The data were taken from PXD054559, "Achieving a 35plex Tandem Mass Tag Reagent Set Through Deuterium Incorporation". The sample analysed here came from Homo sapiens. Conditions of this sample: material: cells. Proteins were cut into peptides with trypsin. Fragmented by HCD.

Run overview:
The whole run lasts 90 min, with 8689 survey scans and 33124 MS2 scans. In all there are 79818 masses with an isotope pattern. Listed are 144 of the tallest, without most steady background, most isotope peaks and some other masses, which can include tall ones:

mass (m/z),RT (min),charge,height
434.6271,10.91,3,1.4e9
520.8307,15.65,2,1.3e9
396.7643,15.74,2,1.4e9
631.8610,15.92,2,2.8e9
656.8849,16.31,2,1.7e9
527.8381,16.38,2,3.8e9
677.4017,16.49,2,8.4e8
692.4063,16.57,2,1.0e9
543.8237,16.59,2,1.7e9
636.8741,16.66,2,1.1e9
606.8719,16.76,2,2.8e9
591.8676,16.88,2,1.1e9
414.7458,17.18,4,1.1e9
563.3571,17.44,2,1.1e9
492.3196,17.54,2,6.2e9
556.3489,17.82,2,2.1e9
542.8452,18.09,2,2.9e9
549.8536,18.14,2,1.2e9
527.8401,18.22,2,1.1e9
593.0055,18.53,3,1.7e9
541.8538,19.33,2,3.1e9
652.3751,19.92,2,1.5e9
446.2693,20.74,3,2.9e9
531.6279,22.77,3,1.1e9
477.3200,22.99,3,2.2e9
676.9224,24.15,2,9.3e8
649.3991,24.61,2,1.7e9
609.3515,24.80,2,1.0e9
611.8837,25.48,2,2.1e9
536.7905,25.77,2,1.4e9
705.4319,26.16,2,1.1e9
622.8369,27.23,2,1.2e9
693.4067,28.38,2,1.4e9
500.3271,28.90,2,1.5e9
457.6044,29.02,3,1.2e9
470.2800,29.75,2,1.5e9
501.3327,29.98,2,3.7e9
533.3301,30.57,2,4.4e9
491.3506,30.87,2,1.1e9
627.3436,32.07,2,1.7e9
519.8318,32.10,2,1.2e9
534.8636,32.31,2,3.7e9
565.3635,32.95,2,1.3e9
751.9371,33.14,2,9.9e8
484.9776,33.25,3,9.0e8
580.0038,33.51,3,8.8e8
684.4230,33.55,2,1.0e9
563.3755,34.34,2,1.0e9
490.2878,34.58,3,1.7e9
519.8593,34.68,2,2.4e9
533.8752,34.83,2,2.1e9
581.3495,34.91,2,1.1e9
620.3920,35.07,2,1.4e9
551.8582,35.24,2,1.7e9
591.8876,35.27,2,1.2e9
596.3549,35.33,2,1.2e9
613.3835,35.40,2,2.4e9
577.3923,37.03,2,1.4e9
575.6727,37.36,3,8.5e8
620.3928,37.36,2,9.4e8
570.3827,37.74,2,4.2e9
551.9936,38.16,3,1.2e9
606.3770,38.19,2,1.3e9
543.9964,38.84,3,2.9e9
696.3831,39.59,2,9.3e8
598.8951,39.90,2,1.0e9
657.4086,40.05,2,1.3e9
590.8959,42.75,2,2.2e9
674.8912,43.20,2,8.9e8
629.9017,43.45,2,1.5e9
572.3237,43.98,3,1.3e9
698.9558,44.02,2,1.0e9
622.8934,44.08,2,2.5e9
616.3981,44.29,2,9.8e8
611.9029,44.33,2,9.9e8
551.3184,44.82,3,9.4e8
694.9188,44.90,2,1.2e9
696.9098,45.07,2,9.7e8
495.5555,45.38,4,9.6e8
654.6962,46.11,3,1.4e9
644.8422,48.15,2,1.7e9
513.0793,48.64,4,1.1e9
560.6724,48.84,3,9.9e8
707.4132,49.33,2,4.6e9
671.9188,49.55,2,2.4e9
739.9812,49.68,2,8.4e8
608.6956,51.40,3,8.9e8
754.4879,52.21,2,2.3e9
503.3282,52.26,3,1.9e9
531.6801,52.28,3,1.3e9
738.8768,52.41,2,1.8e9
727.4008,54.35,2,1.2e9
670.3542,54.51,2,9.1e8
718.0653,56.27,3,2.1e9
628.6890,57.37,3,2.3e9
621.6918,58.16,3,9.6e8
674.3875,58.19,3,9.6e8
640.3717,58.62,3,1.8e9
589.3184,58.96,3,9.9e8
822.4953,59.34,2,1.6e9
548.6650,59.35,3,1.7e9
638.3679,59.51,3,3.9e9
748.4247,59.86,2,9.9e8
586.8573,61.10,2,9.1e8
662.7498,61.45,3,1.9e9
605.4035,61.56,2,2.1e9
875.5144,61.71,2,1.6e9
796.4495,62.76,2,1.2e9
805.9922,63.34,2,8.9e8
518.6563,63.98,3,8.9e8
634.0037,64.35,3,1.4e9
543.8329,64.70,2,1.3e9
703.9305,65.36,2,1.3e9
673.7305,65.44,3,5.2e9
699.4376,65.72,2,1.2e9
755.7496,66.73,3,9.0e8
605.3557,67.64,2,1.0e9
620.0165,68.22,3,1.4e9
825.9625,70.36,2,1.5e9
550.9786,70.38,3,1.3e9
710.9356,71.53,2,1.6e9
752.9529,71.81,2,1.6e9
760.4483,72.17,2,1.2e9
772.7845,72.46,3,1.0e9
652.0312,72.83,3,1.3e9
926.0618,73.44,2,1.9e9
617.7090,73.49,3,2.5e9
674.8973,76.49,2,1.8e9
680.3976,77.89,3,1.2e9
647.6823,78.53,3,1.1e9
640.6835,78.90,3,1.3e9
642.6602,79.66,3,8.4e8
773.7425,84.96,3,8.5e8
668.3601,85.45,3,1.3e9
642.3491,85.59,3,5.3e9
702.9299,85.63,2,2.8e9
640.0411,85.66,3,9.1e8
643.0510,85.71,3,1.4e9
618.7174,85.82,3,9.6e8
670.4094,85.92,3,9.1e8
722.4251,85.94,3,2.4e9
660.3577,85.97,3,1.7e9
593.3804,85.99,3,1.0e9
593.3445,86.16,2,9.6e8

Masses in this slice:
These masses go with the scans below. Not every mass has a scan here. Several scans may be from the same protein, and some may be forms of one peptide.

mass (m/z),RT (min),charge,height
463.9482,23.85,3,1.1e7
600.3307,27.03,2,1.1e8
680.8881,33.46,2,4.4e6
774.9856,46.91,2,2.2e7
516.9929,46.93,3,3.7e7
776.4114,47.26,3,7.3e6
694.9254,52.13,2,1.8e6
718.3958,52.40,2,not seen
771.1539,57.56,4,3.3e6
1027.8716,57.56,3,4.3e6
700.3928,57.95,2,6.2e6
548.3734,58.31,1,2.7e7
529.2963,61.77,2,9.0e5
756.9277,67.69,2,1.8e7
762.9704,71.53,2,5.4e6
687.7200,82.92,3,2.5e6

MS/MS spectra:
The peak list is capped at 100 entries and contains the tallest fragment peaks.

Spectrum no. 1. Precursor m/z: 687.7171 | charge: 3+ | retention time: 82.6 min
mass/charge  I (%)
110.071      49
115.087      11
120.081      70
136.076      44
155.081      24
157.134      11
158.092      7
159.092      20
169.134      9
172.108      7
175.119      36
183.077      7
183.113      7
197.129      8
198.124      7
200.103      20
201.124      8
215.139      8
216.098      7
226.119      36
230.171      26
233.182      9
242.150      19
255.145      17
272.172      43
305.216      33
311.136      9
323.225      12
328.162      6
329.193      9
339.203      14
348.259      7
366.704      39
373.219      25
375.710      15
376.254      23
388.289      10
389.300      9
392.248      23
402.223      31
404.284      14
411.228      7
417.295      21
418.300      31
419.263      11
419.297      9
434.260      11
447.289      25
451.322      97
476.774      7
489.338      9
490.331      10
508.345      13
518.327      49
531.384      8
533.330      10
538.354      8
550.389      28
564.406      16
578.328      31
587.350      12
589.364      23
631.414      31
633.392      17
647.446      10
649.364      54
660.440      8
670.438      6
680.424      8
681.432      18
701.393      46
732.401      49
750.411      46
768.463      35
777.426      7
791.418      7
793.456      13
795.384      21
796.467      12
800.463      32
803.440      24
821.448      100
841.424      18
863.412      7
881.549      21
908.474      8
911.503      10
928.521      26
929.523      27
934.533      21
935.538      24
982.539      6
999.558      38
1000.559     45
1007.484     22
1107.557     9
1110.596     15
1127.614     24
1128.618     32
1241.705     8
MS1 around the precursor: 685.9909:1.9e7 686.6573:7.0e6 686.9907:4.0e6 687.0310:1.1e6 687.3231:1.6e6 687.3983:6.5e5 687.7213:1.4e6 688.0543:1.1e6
Call: [TMTpro]-SWATAIQAQVNTLTPR (99%)
Source protein: Alpha-1-syntrophin (SNTA1, Q13424)
Assignments: 158.092 y1-NH3+; 159.092 imm(W); 175.119 y1+; 255.145 y2-NH3+; 272.172 y2+; 305.216 tag ion; 328.162 internal-QAQ; 373.219 y3+; 392.248 b1+; 578.328 b2+; 587.350 y5+; 649.364 b3+; 701.393 y6+; 732.401 b4-H2O+; 750.411 b4+; 793.456 a5+; 800.463 y7+; 803.440 b5-H2O+; 821.448 b5+; 911.503 y8-NH3+; 928.521 y8+; 929.523 y8+ 13C; 934.533 b6+; 935.538 b6+ 13C; 982.539 y9-NH3+; 999.558 y9+; 1000.559 y9+ 13C; 1110.596 y10-NH3+; 1127.614 y10+; 1128.618 y10+ 13C

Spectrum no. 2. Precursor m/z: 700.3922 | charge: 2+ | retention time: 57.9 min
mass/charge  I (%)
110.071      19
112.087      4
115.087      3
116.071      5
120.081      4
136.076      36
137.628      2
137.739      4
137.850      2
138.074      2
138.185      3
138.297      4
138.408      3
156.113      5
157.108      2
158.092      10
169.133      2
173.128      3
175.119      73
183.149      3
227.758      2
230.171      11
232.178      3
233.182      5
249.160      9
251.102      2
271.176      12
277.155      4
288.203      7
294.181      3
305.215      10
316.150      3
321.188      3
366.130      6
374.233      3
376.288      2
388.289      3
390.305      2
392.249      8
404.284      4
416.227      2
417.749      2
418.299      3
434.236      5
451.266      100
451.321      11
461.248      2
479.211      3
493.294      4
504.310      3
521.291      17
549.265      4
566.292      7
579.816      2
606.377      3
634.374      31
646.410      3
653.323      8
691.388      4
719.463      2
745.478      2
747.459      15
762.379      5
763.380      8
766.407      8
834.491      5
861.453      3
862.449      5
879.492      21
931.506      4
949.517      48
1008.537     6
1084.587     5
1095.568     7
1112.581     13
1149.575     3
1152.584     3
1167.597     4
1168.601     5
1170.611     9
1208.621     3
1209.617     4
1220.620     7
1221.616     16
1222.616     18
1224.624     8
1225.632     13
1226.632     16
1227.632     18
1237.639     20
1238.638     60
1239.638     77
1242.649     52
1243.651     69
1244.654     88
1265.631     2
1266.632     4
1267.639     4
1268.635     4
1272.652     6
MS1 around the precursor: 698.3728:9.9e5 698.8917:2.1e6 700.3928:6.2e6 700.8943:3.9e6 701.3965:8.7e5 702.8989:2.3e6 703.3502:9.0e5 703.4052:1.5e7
Call: [TMTpro]-SELLSDYIR (99%)
Source protein: Sorting nexin-2 (SNX2, O60749)
Assignments: 112.087 imm(R-NH3); 136.076 imm(Y); 157.108 y1-H2O+; 158.092 y1-NH3+; 175.119 y1+; 271.176 y2-NH3+; 288.203 y2+; 305.215 tag ion; 316.150 internal-LSD; 366.130 internal-SDY; 392.249 b1+; 434.236 y3-NH3+; 451.266 y3+; 479.211 internal-LSDY; 493.294 a2+; 521.291 b2+; 549.265 y4-NH3+; 566.292 y4+; 606.377 a3+; 634.374 b3+; 653.323 y5+; 691.388 p-H2O++; 719.463 a4+; 747.459 b4+; 766.407 y6+; 834.491 b5+; 879.492 y7+; 931.506 b6-H2O+; 949.517 b6+; 1008.537 y8+; 1084.587 a7+; 1112.581 b7+

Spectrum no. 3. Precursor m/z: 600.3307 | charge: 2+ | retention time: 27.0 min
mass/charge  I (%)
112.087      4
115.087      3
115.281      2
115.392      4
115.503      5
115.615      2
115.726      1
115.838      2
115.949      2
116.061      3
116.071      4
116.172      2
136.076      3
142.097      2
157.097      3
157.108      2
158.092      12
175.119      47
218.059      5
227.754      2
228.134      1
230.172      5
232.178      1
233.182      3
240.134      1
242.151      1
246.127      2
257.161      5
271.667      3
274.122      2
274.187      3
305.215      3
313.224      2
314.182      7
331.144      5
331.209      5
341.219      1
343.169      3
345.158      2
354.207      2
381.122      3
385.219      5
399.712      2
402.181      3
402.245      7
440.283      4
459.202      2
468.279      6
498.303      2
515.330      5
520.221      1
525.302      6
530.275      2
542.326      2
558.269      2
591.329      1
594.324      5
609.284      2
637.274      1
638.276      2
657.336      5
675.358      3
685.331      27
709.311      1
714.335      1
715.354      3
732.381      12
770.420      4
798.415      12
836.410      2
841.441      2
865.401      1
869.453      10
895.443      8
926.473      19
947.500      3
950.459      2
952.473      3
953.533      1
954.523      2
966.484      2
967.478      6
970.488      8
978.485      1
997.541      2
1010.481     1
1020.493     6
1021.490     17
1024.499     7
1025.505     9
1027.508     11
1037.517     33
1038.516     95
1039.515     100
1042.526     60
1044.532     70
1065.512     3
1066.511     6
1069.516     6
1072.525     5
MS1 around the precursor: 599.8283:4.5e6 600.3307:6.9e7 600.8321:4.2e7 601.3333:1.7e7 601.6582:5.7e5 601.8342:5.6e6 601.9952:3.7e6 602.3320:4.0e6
Call: [TMTpro]-YGC[Carbamidomethyl]LAGVR (99%)
Source protein: Protein RCC2 (RCC2, Q9P258)
Assignments: 112.087 imm(R-NH3); 136.076 imm(Y); 157.108 y1-H2O+; 158.092 y1-NH3+; 175.119 y1+; 228.134 internal-AGV; 242.151 internal-LAG; 257.161 y2-NH3+; 274.187 y2+; 305.215 tag ion; 314.182 y3-NH3+; 331.144 internal-GC[Carbamidomethyl]L; 331.209 y3+; 341.219 internal-LAGV; 345.158 internal-C[Carbamidomethyl]LA; 385.219 y4-NH3+; 402.181 internal-GC[Carbamidomethyl]LA; 402.245 y4+; 440.283 a1+; 468.279 b1+; 498.303 y5-NH3+; 515.330 y5+; 525.302 b2+; 591.329 p-H2O++; 657.336 a3+; 675.358 y6+; 685.331 b3+; 715.354 y7-NH3+; 732.381 y7+; 770.420 a4+; 798.415 b4+; 869.453 b5+; 926.473 b6+

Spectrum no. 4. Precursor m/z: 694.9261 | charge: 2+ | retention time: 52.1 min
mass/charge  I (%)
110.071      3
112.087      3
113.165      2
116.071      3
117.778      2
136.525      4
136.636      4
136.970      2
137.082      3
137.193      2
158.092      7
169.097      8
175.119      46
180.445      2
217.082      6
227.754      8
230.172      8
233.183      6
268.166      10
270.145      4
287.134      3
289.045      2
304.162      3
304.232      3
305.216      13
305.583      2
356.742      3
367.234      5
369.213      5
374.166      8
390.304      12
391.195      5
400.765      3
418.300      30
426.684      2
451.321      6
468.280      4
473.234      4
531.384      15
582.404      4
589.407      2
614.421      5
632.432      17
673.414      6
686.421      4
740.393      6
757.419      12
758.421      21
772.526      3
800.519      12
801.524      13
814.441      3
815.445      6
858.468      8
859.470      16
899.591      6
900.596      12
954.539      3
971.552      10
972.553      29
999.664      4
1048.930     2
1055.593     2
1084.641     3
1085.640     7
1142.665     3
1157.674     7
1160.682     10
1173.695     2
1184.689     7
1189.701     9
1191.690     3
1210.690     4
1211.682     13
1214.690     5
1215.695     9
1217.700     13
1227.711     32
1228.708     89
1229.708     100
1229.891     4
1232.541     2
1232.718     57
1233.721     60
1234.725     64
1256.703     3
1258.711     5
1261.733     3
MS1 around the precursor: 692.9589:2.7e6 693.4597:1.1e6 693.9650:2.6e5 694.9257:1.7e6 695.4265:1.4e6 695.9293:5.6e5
Call: [TMTpro]-LITPAVVSER (99%)
Source protein: Small ribosomal subunit protein eS25 (RPS25, P62851)
Assignments: 112.087 imm(R-NH3); 158.092 y1-NH3+; 175.119 y1+; 268.166 internal-PAV; 270.145 internal-TPA; 287.134 y2-NH3+; 304.162 y2+; 305.216 tag ion; 367.234 internal-PAVV; 369.213 internal-TPAV; 374.166 y3-NH3+; 390.304 a1+; 391.195 y3+; 418.300 b1+; 473.234 y4-NH3+; 531.384 b2+; 614.421 b3-H2O+; 632.432 b3+; 686.421 p-NH3++; 740.393 y7-NH3+; 757.419 y7+; 772.526 a5+; 800.519 b5+; 858.468 y8+; 899.591 b6+; 971.552 y9+

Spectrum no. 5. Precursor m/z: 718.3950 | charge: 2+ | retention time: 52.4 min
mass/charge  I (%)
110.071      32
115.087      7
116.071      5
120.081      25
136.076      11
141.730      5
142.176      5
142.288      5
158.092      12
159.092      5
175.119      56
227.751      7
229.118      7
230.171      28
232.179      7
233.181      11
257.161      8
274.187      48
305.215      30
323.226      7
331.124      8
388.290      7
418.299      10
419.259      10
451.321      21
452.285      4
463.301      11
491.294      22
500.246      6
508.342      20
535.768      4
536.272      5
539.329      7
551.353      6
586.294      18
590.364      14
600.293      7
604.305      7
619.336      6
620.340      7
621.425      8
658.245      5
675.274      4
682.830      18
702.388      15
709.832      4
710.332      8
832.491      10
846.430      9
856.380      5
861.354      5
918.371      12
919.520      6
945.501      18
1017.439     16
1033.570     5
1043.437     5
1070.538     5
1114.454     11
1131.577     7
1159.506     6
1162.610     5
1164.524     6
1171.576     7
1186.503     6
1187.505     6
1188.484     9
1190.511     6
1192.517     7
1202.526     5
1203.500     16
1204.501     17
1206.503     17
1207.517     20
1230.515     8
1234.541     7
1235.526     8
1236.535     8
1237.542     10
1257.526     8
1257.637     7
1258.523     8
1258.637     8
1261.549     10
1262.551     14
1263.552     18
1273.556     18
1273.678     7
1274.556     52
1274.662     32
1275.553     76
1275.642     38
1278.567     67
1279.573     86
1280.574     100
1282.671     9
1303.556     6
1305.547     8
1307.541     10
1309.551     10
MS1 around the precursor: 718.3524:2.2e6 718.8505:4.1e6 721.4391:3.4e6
Call: [TMTpro]-WVEISNEVR (99%)
Source protein: Nucleolar transcription factor 1 (UBTF, P17480)
Assignments: 158.092 y1-NH3+; 159.092 imm(W); 175.119 y1+; 257.161 y2-NH3+; 274.187 y2+; 305.215 tag ion; 463.301 a1+; 491.294 b1+; 500.246 y4-NH3+; 586.294 y5-H2O+; 590.364 b2+; 604.305 y5+; 832.491 b4+; 846.430 y7+; 919.520 b5+; 945.501 y8+; 1033.570 b6+; 1162.610 b7+

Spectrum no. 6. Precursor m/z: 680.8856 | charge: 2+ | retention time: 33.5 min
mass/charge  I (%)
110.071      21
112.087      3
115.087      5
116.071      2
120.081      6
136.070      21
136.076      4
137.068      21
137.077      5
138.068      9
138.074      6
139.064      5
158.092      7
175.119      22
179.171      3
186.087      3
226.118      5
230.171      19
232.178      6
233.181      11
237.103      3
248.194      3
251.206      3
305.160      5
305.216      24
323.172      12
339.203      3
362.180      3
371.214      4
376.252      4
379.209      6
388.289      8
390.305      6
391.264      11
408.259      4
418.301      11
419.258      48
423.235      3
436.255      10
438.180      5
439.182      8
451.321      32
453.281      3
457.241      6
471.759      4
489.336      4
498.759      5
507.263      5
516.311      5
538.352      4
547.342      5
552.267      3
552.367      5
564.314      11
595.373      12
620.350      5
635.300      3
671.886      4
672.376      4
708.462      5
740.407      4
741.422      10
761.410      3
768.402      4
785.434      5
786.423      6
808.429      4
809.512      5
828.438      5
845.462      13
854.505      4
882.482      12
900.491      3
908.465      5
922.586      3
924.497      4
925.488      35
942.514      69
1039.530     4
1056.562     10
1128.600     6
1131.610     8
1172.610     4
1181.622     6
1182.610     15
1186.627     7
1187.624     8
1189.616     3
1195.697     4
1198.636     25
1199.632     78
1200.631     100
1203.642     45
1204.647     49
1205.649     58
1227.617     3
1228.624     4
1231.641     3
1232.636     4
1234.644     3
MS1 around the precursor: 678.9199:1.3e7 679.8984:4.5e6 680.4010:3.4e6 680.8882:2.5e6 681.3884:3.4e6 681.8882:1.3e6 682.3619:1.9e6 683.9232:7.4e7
Call: [TMTpro]-NPPQLQGFR (99%)
Source protein: Signal transducer and activator of transcription 2 (STAT2, P52630)
Assignments: 112.087 imm(R-NH3); 120.081 imm(F); 158.092 y1-NH3+; 175.119 y1+; 305.160 y2-NH3+; 305.216 tag ion; 323.172 internal-PPQ; 339.203 internal-PQL; 362.180 y3-NH3+; 379.209 y3+; 391.264 a1+; 419.258 b1+; 423.235 y7++; 436.255 internal-PPQL; 471.759 y8++; 507.263 y4+; 516.311 b2+; 564.314 internal-PPQLQ; 620.350 y5+; 671.886 p-H2O++; 672.376 p-NH3++; 741.422 b4+; 828.438 y7-NH3+; 845.462 y7+; 854.505 b5+; 925.488 y8-NH3+; 942.514 y8+

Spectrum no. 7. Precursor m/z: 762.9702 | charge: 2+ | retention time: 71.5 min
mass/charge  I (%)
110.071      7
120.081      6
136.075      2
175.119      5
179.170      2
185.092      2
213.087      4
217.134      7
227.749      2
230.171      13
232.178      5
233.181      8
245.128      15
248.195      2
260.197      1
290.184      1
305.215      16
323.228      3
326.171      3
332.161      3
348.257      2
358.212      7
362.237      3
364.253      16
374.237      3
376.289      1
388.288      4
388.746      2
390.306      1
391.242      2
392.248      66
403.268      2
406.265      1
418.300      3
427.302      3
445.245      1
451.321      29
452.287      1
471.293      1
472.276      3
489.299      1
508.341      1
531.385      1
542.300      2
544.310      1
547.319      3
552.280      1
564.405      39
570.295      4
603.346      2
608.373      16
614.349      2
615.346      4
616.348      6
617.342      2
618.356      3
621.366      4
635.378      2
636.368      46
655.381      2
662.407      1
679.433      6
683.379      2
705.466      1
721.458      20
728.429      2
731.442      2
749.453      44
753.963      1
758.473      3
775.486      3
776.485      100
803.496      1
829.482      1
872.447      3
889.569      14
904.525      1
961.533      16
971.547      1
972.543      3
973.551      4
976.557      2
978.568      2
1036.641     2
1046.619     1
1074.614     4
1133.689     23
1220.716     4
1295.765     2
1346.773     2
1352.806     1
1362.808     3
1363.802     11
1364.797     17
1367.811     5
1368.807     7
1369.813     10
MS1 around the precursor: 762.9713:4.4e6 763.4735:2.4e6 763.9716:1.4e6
Call: [TMTpro]-SPFLPDLK[TMTpro] (99%)
Source protein: Zinc finger MIZ domain-containing protein 2 (ZMIZ2, Q8NF64)
Assignments: 120.081 imm(F); 185.092 internal-PD-CO; 213.087 internal-PD; 217.134 internal-PF-CO; 245.128 internal-PF; 305.215 tag ion; 326.171 internal-LPD; 358.212 internal-PFL; 364.253 a1+; 388.746 y4++; 392.248 b1+; 451.321 y1+; 471.293 b2-H2O+; 489.299 b2+; 564.405 y2+; 570.295 internal-PFLPD; 608.373 a3+; 618.356 b3-H2O+; 636.368 b3+; 662.407 y3-NH3+; 679.433 y3+; 683.379 internal-PFLPDL; 721.458 a4+; 731.442 b4-H2O+; 749.453 b4+; 753.963 p-H2O++; 758.473 y4-H2O+; 776.485 y4+; 889.569 y5+; 961.533 b6+; 1036.641 y6+; 1046.619 a7+; 1074.614 b7+; 1133.689 y7+

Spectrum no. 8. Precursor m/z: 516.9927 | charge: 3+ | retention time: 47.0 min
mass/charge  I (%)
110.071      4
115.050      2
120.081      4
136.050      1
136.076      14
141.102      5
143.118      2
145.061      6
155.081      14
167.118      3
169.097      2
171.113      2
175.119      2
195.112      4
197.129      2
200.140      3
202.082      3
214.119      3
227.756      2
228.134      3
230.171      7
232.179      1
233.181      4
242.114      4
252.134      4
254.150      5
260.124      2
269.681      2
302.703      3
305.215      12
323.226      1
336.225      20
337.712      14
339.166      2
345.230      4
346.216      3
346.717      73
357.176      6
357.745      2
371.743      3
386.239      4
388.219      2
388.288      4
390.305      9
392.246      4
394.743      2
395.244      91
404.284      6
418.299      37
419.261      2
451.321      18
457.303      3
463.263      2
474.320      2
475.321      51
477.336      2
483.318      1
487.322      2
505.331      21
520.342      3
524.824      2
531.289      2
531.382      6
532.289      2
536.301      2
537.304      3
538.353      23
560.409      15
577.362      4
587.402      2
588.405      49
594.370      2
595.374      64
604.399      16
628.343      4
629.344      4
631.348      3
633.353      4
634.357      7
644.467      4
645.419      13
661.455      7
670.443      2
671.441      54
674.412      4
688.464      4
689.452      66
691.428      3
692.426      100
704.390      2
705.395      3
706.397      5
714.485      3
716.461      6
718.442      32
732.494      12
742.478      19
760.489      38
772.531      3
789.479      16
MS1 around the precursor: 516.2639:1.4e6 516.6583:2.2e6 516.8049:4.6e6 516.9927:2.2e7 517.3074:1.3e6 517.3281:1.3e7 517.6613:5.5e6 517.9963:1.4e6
Call: [TMTpro]-LGLTAPPGSK[TMTpro] (99%)
Source protein: Adapter SH3BGRL (SH3BGRL, O75368)
Assignments: 141.102 internal-AP-CO; 143.118 internal-GL-CO; 145.061 internal-GS; 155.081 internal-PG; 167.118 internal-PP-CO; 169.097 internal-AP; 171.113 internal-GL; 195.112 internal-PP; 242.114 internal-PGS; 252.134 internal-PPG; 269.681 y2++; 305.215 tag ion; 337.712 y4-H2O++; 339.166 internal-PPGS; 346.717 y4++; 386.239 y5-H2O++; 390.305 a1+; 395.244 y5++; 418.299 b1+; 451.321 y1+; 475.321 b2+; 520.342 y2-H2O+; 538.353 y2+; 560.409 a3+; 577.362 y3-H2O+; 588.405 b3+; 595.374 y3+; 661.455 a4+; 671.441 b4-H2O+; 674.412 y4-H2O+; 689.452 b4+; 692.426 y4+; 732.494 a5+; 742.478 b5-H2O+; 760.489 b5+; 789.479 y5+

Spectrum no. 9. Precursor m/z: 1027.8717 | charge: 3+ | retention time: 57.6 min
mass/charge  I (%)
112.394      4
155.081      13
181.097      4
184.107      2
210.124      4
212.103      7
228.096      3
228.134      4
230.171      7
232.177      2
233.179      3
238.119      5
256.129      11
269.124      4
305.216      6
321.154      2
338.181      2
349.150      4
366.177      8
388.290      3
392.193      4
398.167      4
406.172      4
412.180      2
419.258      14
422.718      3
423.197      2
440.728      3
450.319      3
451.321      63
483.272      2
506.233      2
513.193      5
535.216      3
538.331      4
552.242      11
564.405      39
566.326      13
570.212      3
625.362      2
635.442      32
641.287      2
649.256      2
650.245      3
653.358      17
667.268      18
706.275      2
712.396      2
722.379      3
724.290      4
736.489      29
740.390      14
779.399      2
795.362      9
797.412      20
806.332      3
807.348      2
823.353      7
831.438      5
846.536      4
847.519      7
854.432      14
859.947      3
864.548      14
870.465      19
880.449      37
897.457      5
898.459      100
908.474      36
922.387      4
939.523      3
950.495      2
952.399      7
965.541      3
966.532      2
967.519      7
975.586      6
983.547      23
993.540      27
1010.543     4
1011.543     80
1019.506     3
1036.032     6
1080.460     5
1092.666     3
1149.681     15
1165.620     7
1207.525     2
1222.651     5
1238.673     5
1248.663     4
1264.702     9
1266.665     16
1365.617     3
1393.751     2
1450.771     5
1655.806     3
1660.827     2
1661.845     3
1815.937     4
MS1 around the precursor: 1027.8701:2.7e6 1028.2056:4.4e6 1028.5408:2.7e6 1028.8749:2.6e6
Call: [TMTpro]-NFSSGTIPGTPGPNGEDGVEQTAIK[TMTpro] (99%)
Source protein: Zinc finger MIZ domain-containing protein 2 (ZMIZ2, Q8NF64)
Assignments: 155.081 internal-PG; 184.107 internal-PN-CO; 212.103 internal-PN; 238.119 internal-PGT-H2O; 256.129 internal-PGT; 269.124 internal-GPN; 305.216 tag ion; 366.177 internal-PGPN; 398.167 internal-PNGE; 419.258 b1+; 423.197 internal-PGPNG; 451.321 y1+; 513.193 internal-PNGED; 538.331 a2+; 552.242 internal-PGPNGE; 564.405 y2+; 566.326 b2+; 570.212 internal-PNGEDG; 625.362 a3+; 635.442 y3+; 653.358 b3+; 712.396 a4+; 722.379 b4-H2O+; 736.489 y4+; 740.390 b4+; 779.399 b5-H2O+; 797.412 b5+; 831.438 y13++; 846.536 y5-H2O+; 847.519 y5-NH3+; 859.947 y14++; 864.548 y5+; 870.465 a6+; 880.449 b6-H2O+; 898.459 b6+; 908.474 y15++; 975.586 y6-H2O+; 983.547 a7+; 993.540 b7-H2O+; 1011.543 b7+; 1036.032 y18++; 1092.666 y7+; 1149.681 y8+; 1165.620 b9+; 1238.673 a10+; 1248.663 b10-H2O+; 1264.702 y9+; 1266.665 b10+; 1393.751 y10+; 1450.771 y11+; 1815.937 y15+

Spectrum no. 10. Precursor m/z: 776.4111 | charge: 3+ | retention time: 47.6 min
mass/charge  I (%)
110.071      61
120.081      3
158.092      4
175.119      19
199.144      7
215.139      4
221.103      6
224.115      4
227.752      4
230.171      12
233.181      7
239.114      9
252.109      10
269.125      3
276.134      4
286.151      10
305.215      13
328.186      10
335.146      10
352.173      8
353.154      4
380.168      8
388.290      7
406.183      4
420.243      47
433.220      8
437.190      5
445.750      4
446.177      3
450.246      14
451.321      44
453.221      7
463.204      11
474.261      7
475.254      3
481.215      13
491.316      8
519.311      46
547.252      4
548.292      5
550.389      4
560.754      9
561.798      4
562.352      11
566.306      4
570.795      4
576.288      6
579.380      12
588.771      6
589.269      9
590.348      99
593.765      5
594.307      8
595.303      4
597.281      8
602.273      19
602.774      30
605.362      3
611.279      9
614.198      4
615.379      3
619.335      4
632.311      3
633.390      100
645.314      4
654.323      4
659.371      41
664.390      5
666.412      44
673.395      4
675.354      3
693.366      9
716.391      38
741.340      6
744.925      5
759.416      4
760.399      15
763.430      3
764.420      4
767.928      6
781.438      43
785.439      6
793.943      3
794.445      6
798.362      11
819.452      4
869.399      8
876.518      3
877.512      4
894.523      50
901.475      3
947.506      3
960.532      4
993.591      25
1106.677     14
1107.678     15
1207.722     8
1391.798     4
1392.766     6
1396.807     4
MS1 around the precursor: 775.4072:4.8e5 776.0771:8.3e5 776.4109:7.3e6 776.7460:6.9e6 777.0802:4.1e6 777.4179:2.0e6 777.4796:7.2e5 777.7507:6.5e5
Call: [TMTpro]-DVAC[Trioxidation]GANHTLVLDSQK[TMTpro] (90%)
Source protein: Protein RCC2 (RCC2, Q9P258)
Assignments: 110.071 imm(H); 215.139 internal-TL; 221.103 internal-HT-H2O; 224.115 internal-NH-CO; 239.114 internal-HT; 252.109 internal-NH; 305.215 tag ion; 328.186 internal-VLD; 380.168 internal-GANH; 420.243 b1+; 451.321 y1+; 491.316 a2+; 519.311 b2+; 560.754 b8++; 562.352 a3+; 579.380 y2+; 590.348 b3+; 602.273 b9-H2O++; 611.279 b9++; 666.412 y3+; 741.340 b4+; 763.430 y4-H2O+; 781.438 y4+; 785.439 y12-NH3++; 793.943 y12++; 794.445 y12++ 13C; 798.362 b5+; 869.399 b6+; 876.518 y5-H2O+; 894.523 y5+; 993.591 y6+; 1106.677 y7+; 1107.678 y7+ 13C; 1207.722 y8+

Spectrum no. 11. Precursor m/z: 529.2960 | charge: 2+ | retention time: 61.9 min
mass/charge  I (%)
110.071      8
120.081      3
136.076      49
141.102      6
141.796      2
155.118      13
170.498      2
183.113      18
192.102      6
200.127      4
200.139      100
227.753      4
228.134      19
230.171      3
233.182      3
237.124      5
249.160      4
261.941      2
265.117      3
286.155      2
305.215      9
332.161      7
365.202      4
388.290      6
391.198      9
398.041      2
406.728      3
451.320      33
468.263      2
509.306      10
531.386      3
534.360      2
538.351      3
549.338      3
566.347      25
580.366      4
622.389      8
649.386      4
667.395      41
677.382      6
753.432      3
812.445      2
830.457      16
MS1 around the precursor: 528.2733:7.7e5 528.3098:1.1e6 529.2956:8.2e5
Call: none found

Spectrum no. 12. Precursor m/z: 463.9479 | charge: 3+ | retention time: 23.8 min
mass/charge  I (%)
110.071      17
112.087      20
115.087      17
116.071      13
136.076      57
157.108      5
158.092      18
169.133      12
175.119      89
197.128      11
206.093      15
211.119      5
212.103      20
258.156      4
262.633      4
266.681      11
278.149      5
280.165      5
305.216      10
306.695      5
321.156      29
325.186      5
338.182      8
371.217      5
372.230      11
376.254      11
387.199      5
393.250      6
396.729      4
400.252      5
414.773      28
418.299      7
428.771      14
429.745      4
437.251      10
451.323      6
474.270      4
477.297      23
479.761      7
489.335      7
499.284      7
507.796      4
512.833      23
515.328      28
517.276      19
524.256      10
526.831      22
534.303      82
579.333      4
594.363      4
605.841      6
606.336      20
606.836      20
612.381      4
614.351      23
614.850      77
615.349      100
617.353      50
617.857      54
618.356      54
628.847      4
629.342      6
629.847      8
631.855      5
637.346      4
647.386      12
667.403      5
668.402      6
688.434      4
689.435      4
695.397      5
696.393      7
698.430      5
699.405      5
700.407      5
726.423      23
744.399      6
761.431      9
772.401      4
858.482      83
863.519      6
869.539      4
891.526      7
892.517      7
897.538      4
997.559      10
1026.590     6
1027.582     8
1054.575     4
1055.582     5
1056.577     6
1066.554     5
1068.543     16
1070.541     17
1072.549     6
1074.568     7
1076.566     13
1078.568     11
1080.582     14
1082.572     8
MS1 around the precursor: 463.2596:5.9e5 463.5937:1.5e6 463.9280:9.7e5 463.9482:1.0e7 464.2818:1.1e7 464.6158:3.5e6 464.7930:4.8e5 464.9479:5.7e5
Call: [TMTpro]-ARPNIPVYR (99%)
Source protein: N-acetylgalactosamine-6-sulfatase (GALNS, P34059)
Assignments: 112.087 imm(R-NH3); 136.076 imm(Y); 157.108 y1-H2O+; 158.092 y1-NH3+; 175.119 y1+; 266.681 b2++; 305.216 tag ion; 306.695 b3-NH3++; 321.156 y2-NH3+; 325.186 internal-PNI; 338.182 y2+; 372.230 b4++; 376.254 b1+; 428.771 b5++; 429.745 y7++; 437.251 y3+; 477.297 b6++; 499.284 y8-NH3++; 507.796 y8++; 515.328 b2-NH3+; 517.276 y4-NH3+; 526.831 b7++; 534.303 y4+; 612.381 b3-NH3+; 647.386 y5+; 726.423 b4-NH3+; 744.399 y6-NH3+; 761.431 y6+; 858.482 y7+; 997.559 y8-NH3+

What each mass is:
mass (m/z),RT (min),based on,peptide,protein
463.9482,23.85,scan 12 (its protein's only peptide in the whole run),[TMTpro]-ARPNIPVYR,GALNS (rests on one peptide)
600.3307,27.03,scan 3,[TMTpro]-YGC[Carbamidomethyl]LAGVR,RCC2
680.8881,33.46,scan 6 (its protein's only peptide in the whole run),[TMTpro]-NPPQLQGFR,STAT2 (rests on one peptide)
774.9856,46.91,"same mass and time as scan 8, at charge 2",[TMTpro]-LGLTAPPGSK[TMTpro],SH3BGRL
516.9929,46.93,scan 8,[TMTpro]-LGLTAPPGSK[TMTpro],SH3BGRL
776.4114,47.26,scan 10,[TMTpro]-DVAC[Trioxidation]GANHTLVLDSQK[TMTpro],RCC2
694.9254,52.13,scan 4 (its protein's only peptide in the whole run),[TMTpro]-LITPAVVSER,RPS25 (rests on one peptide)
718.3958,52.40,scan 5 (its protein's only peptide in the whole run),[TMTpro]-WVEISNEVR,UBTF (rests on one peptide)
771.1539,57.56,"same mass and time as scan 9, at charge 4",[TMTpro]-NFSSGTIPGTPGPNGEDGVEQTAIK[TMTpro],ZMIZ2
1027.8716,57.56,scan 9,[TMTpro]-NFSSGTIPGTPGPNGEDGVEQTAIK[TMTpro],ZMIZ2
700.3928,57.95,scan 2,[TMTpro]-SELLSDYIR,SNX2
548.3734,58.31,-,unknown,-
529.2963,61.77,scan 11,unknown,-
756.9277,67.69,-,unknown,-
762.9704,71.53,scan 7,[TMTpro]-SPFLPDLK[TMTpro],ZMIZ2
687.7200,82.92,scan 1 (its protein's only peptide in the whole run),[TMTpro]-SWATAIQAQVNTLTPR,SNTA1 (rests on one peptide)

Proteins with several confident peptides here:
- Scans 3 and 10: 2 peptides of Protein RCC2 (RCC2, Q9P258). These scans cover residues 142-149 and 334-349 of its 522 residues.
- Scans 7 and 9: 2 peptides of Zinc finger MIZ domain-containing protein 2 (ZMIZ2, Q8NF64). These scans cover residues 395-402 and 571-595 of its 920 residues.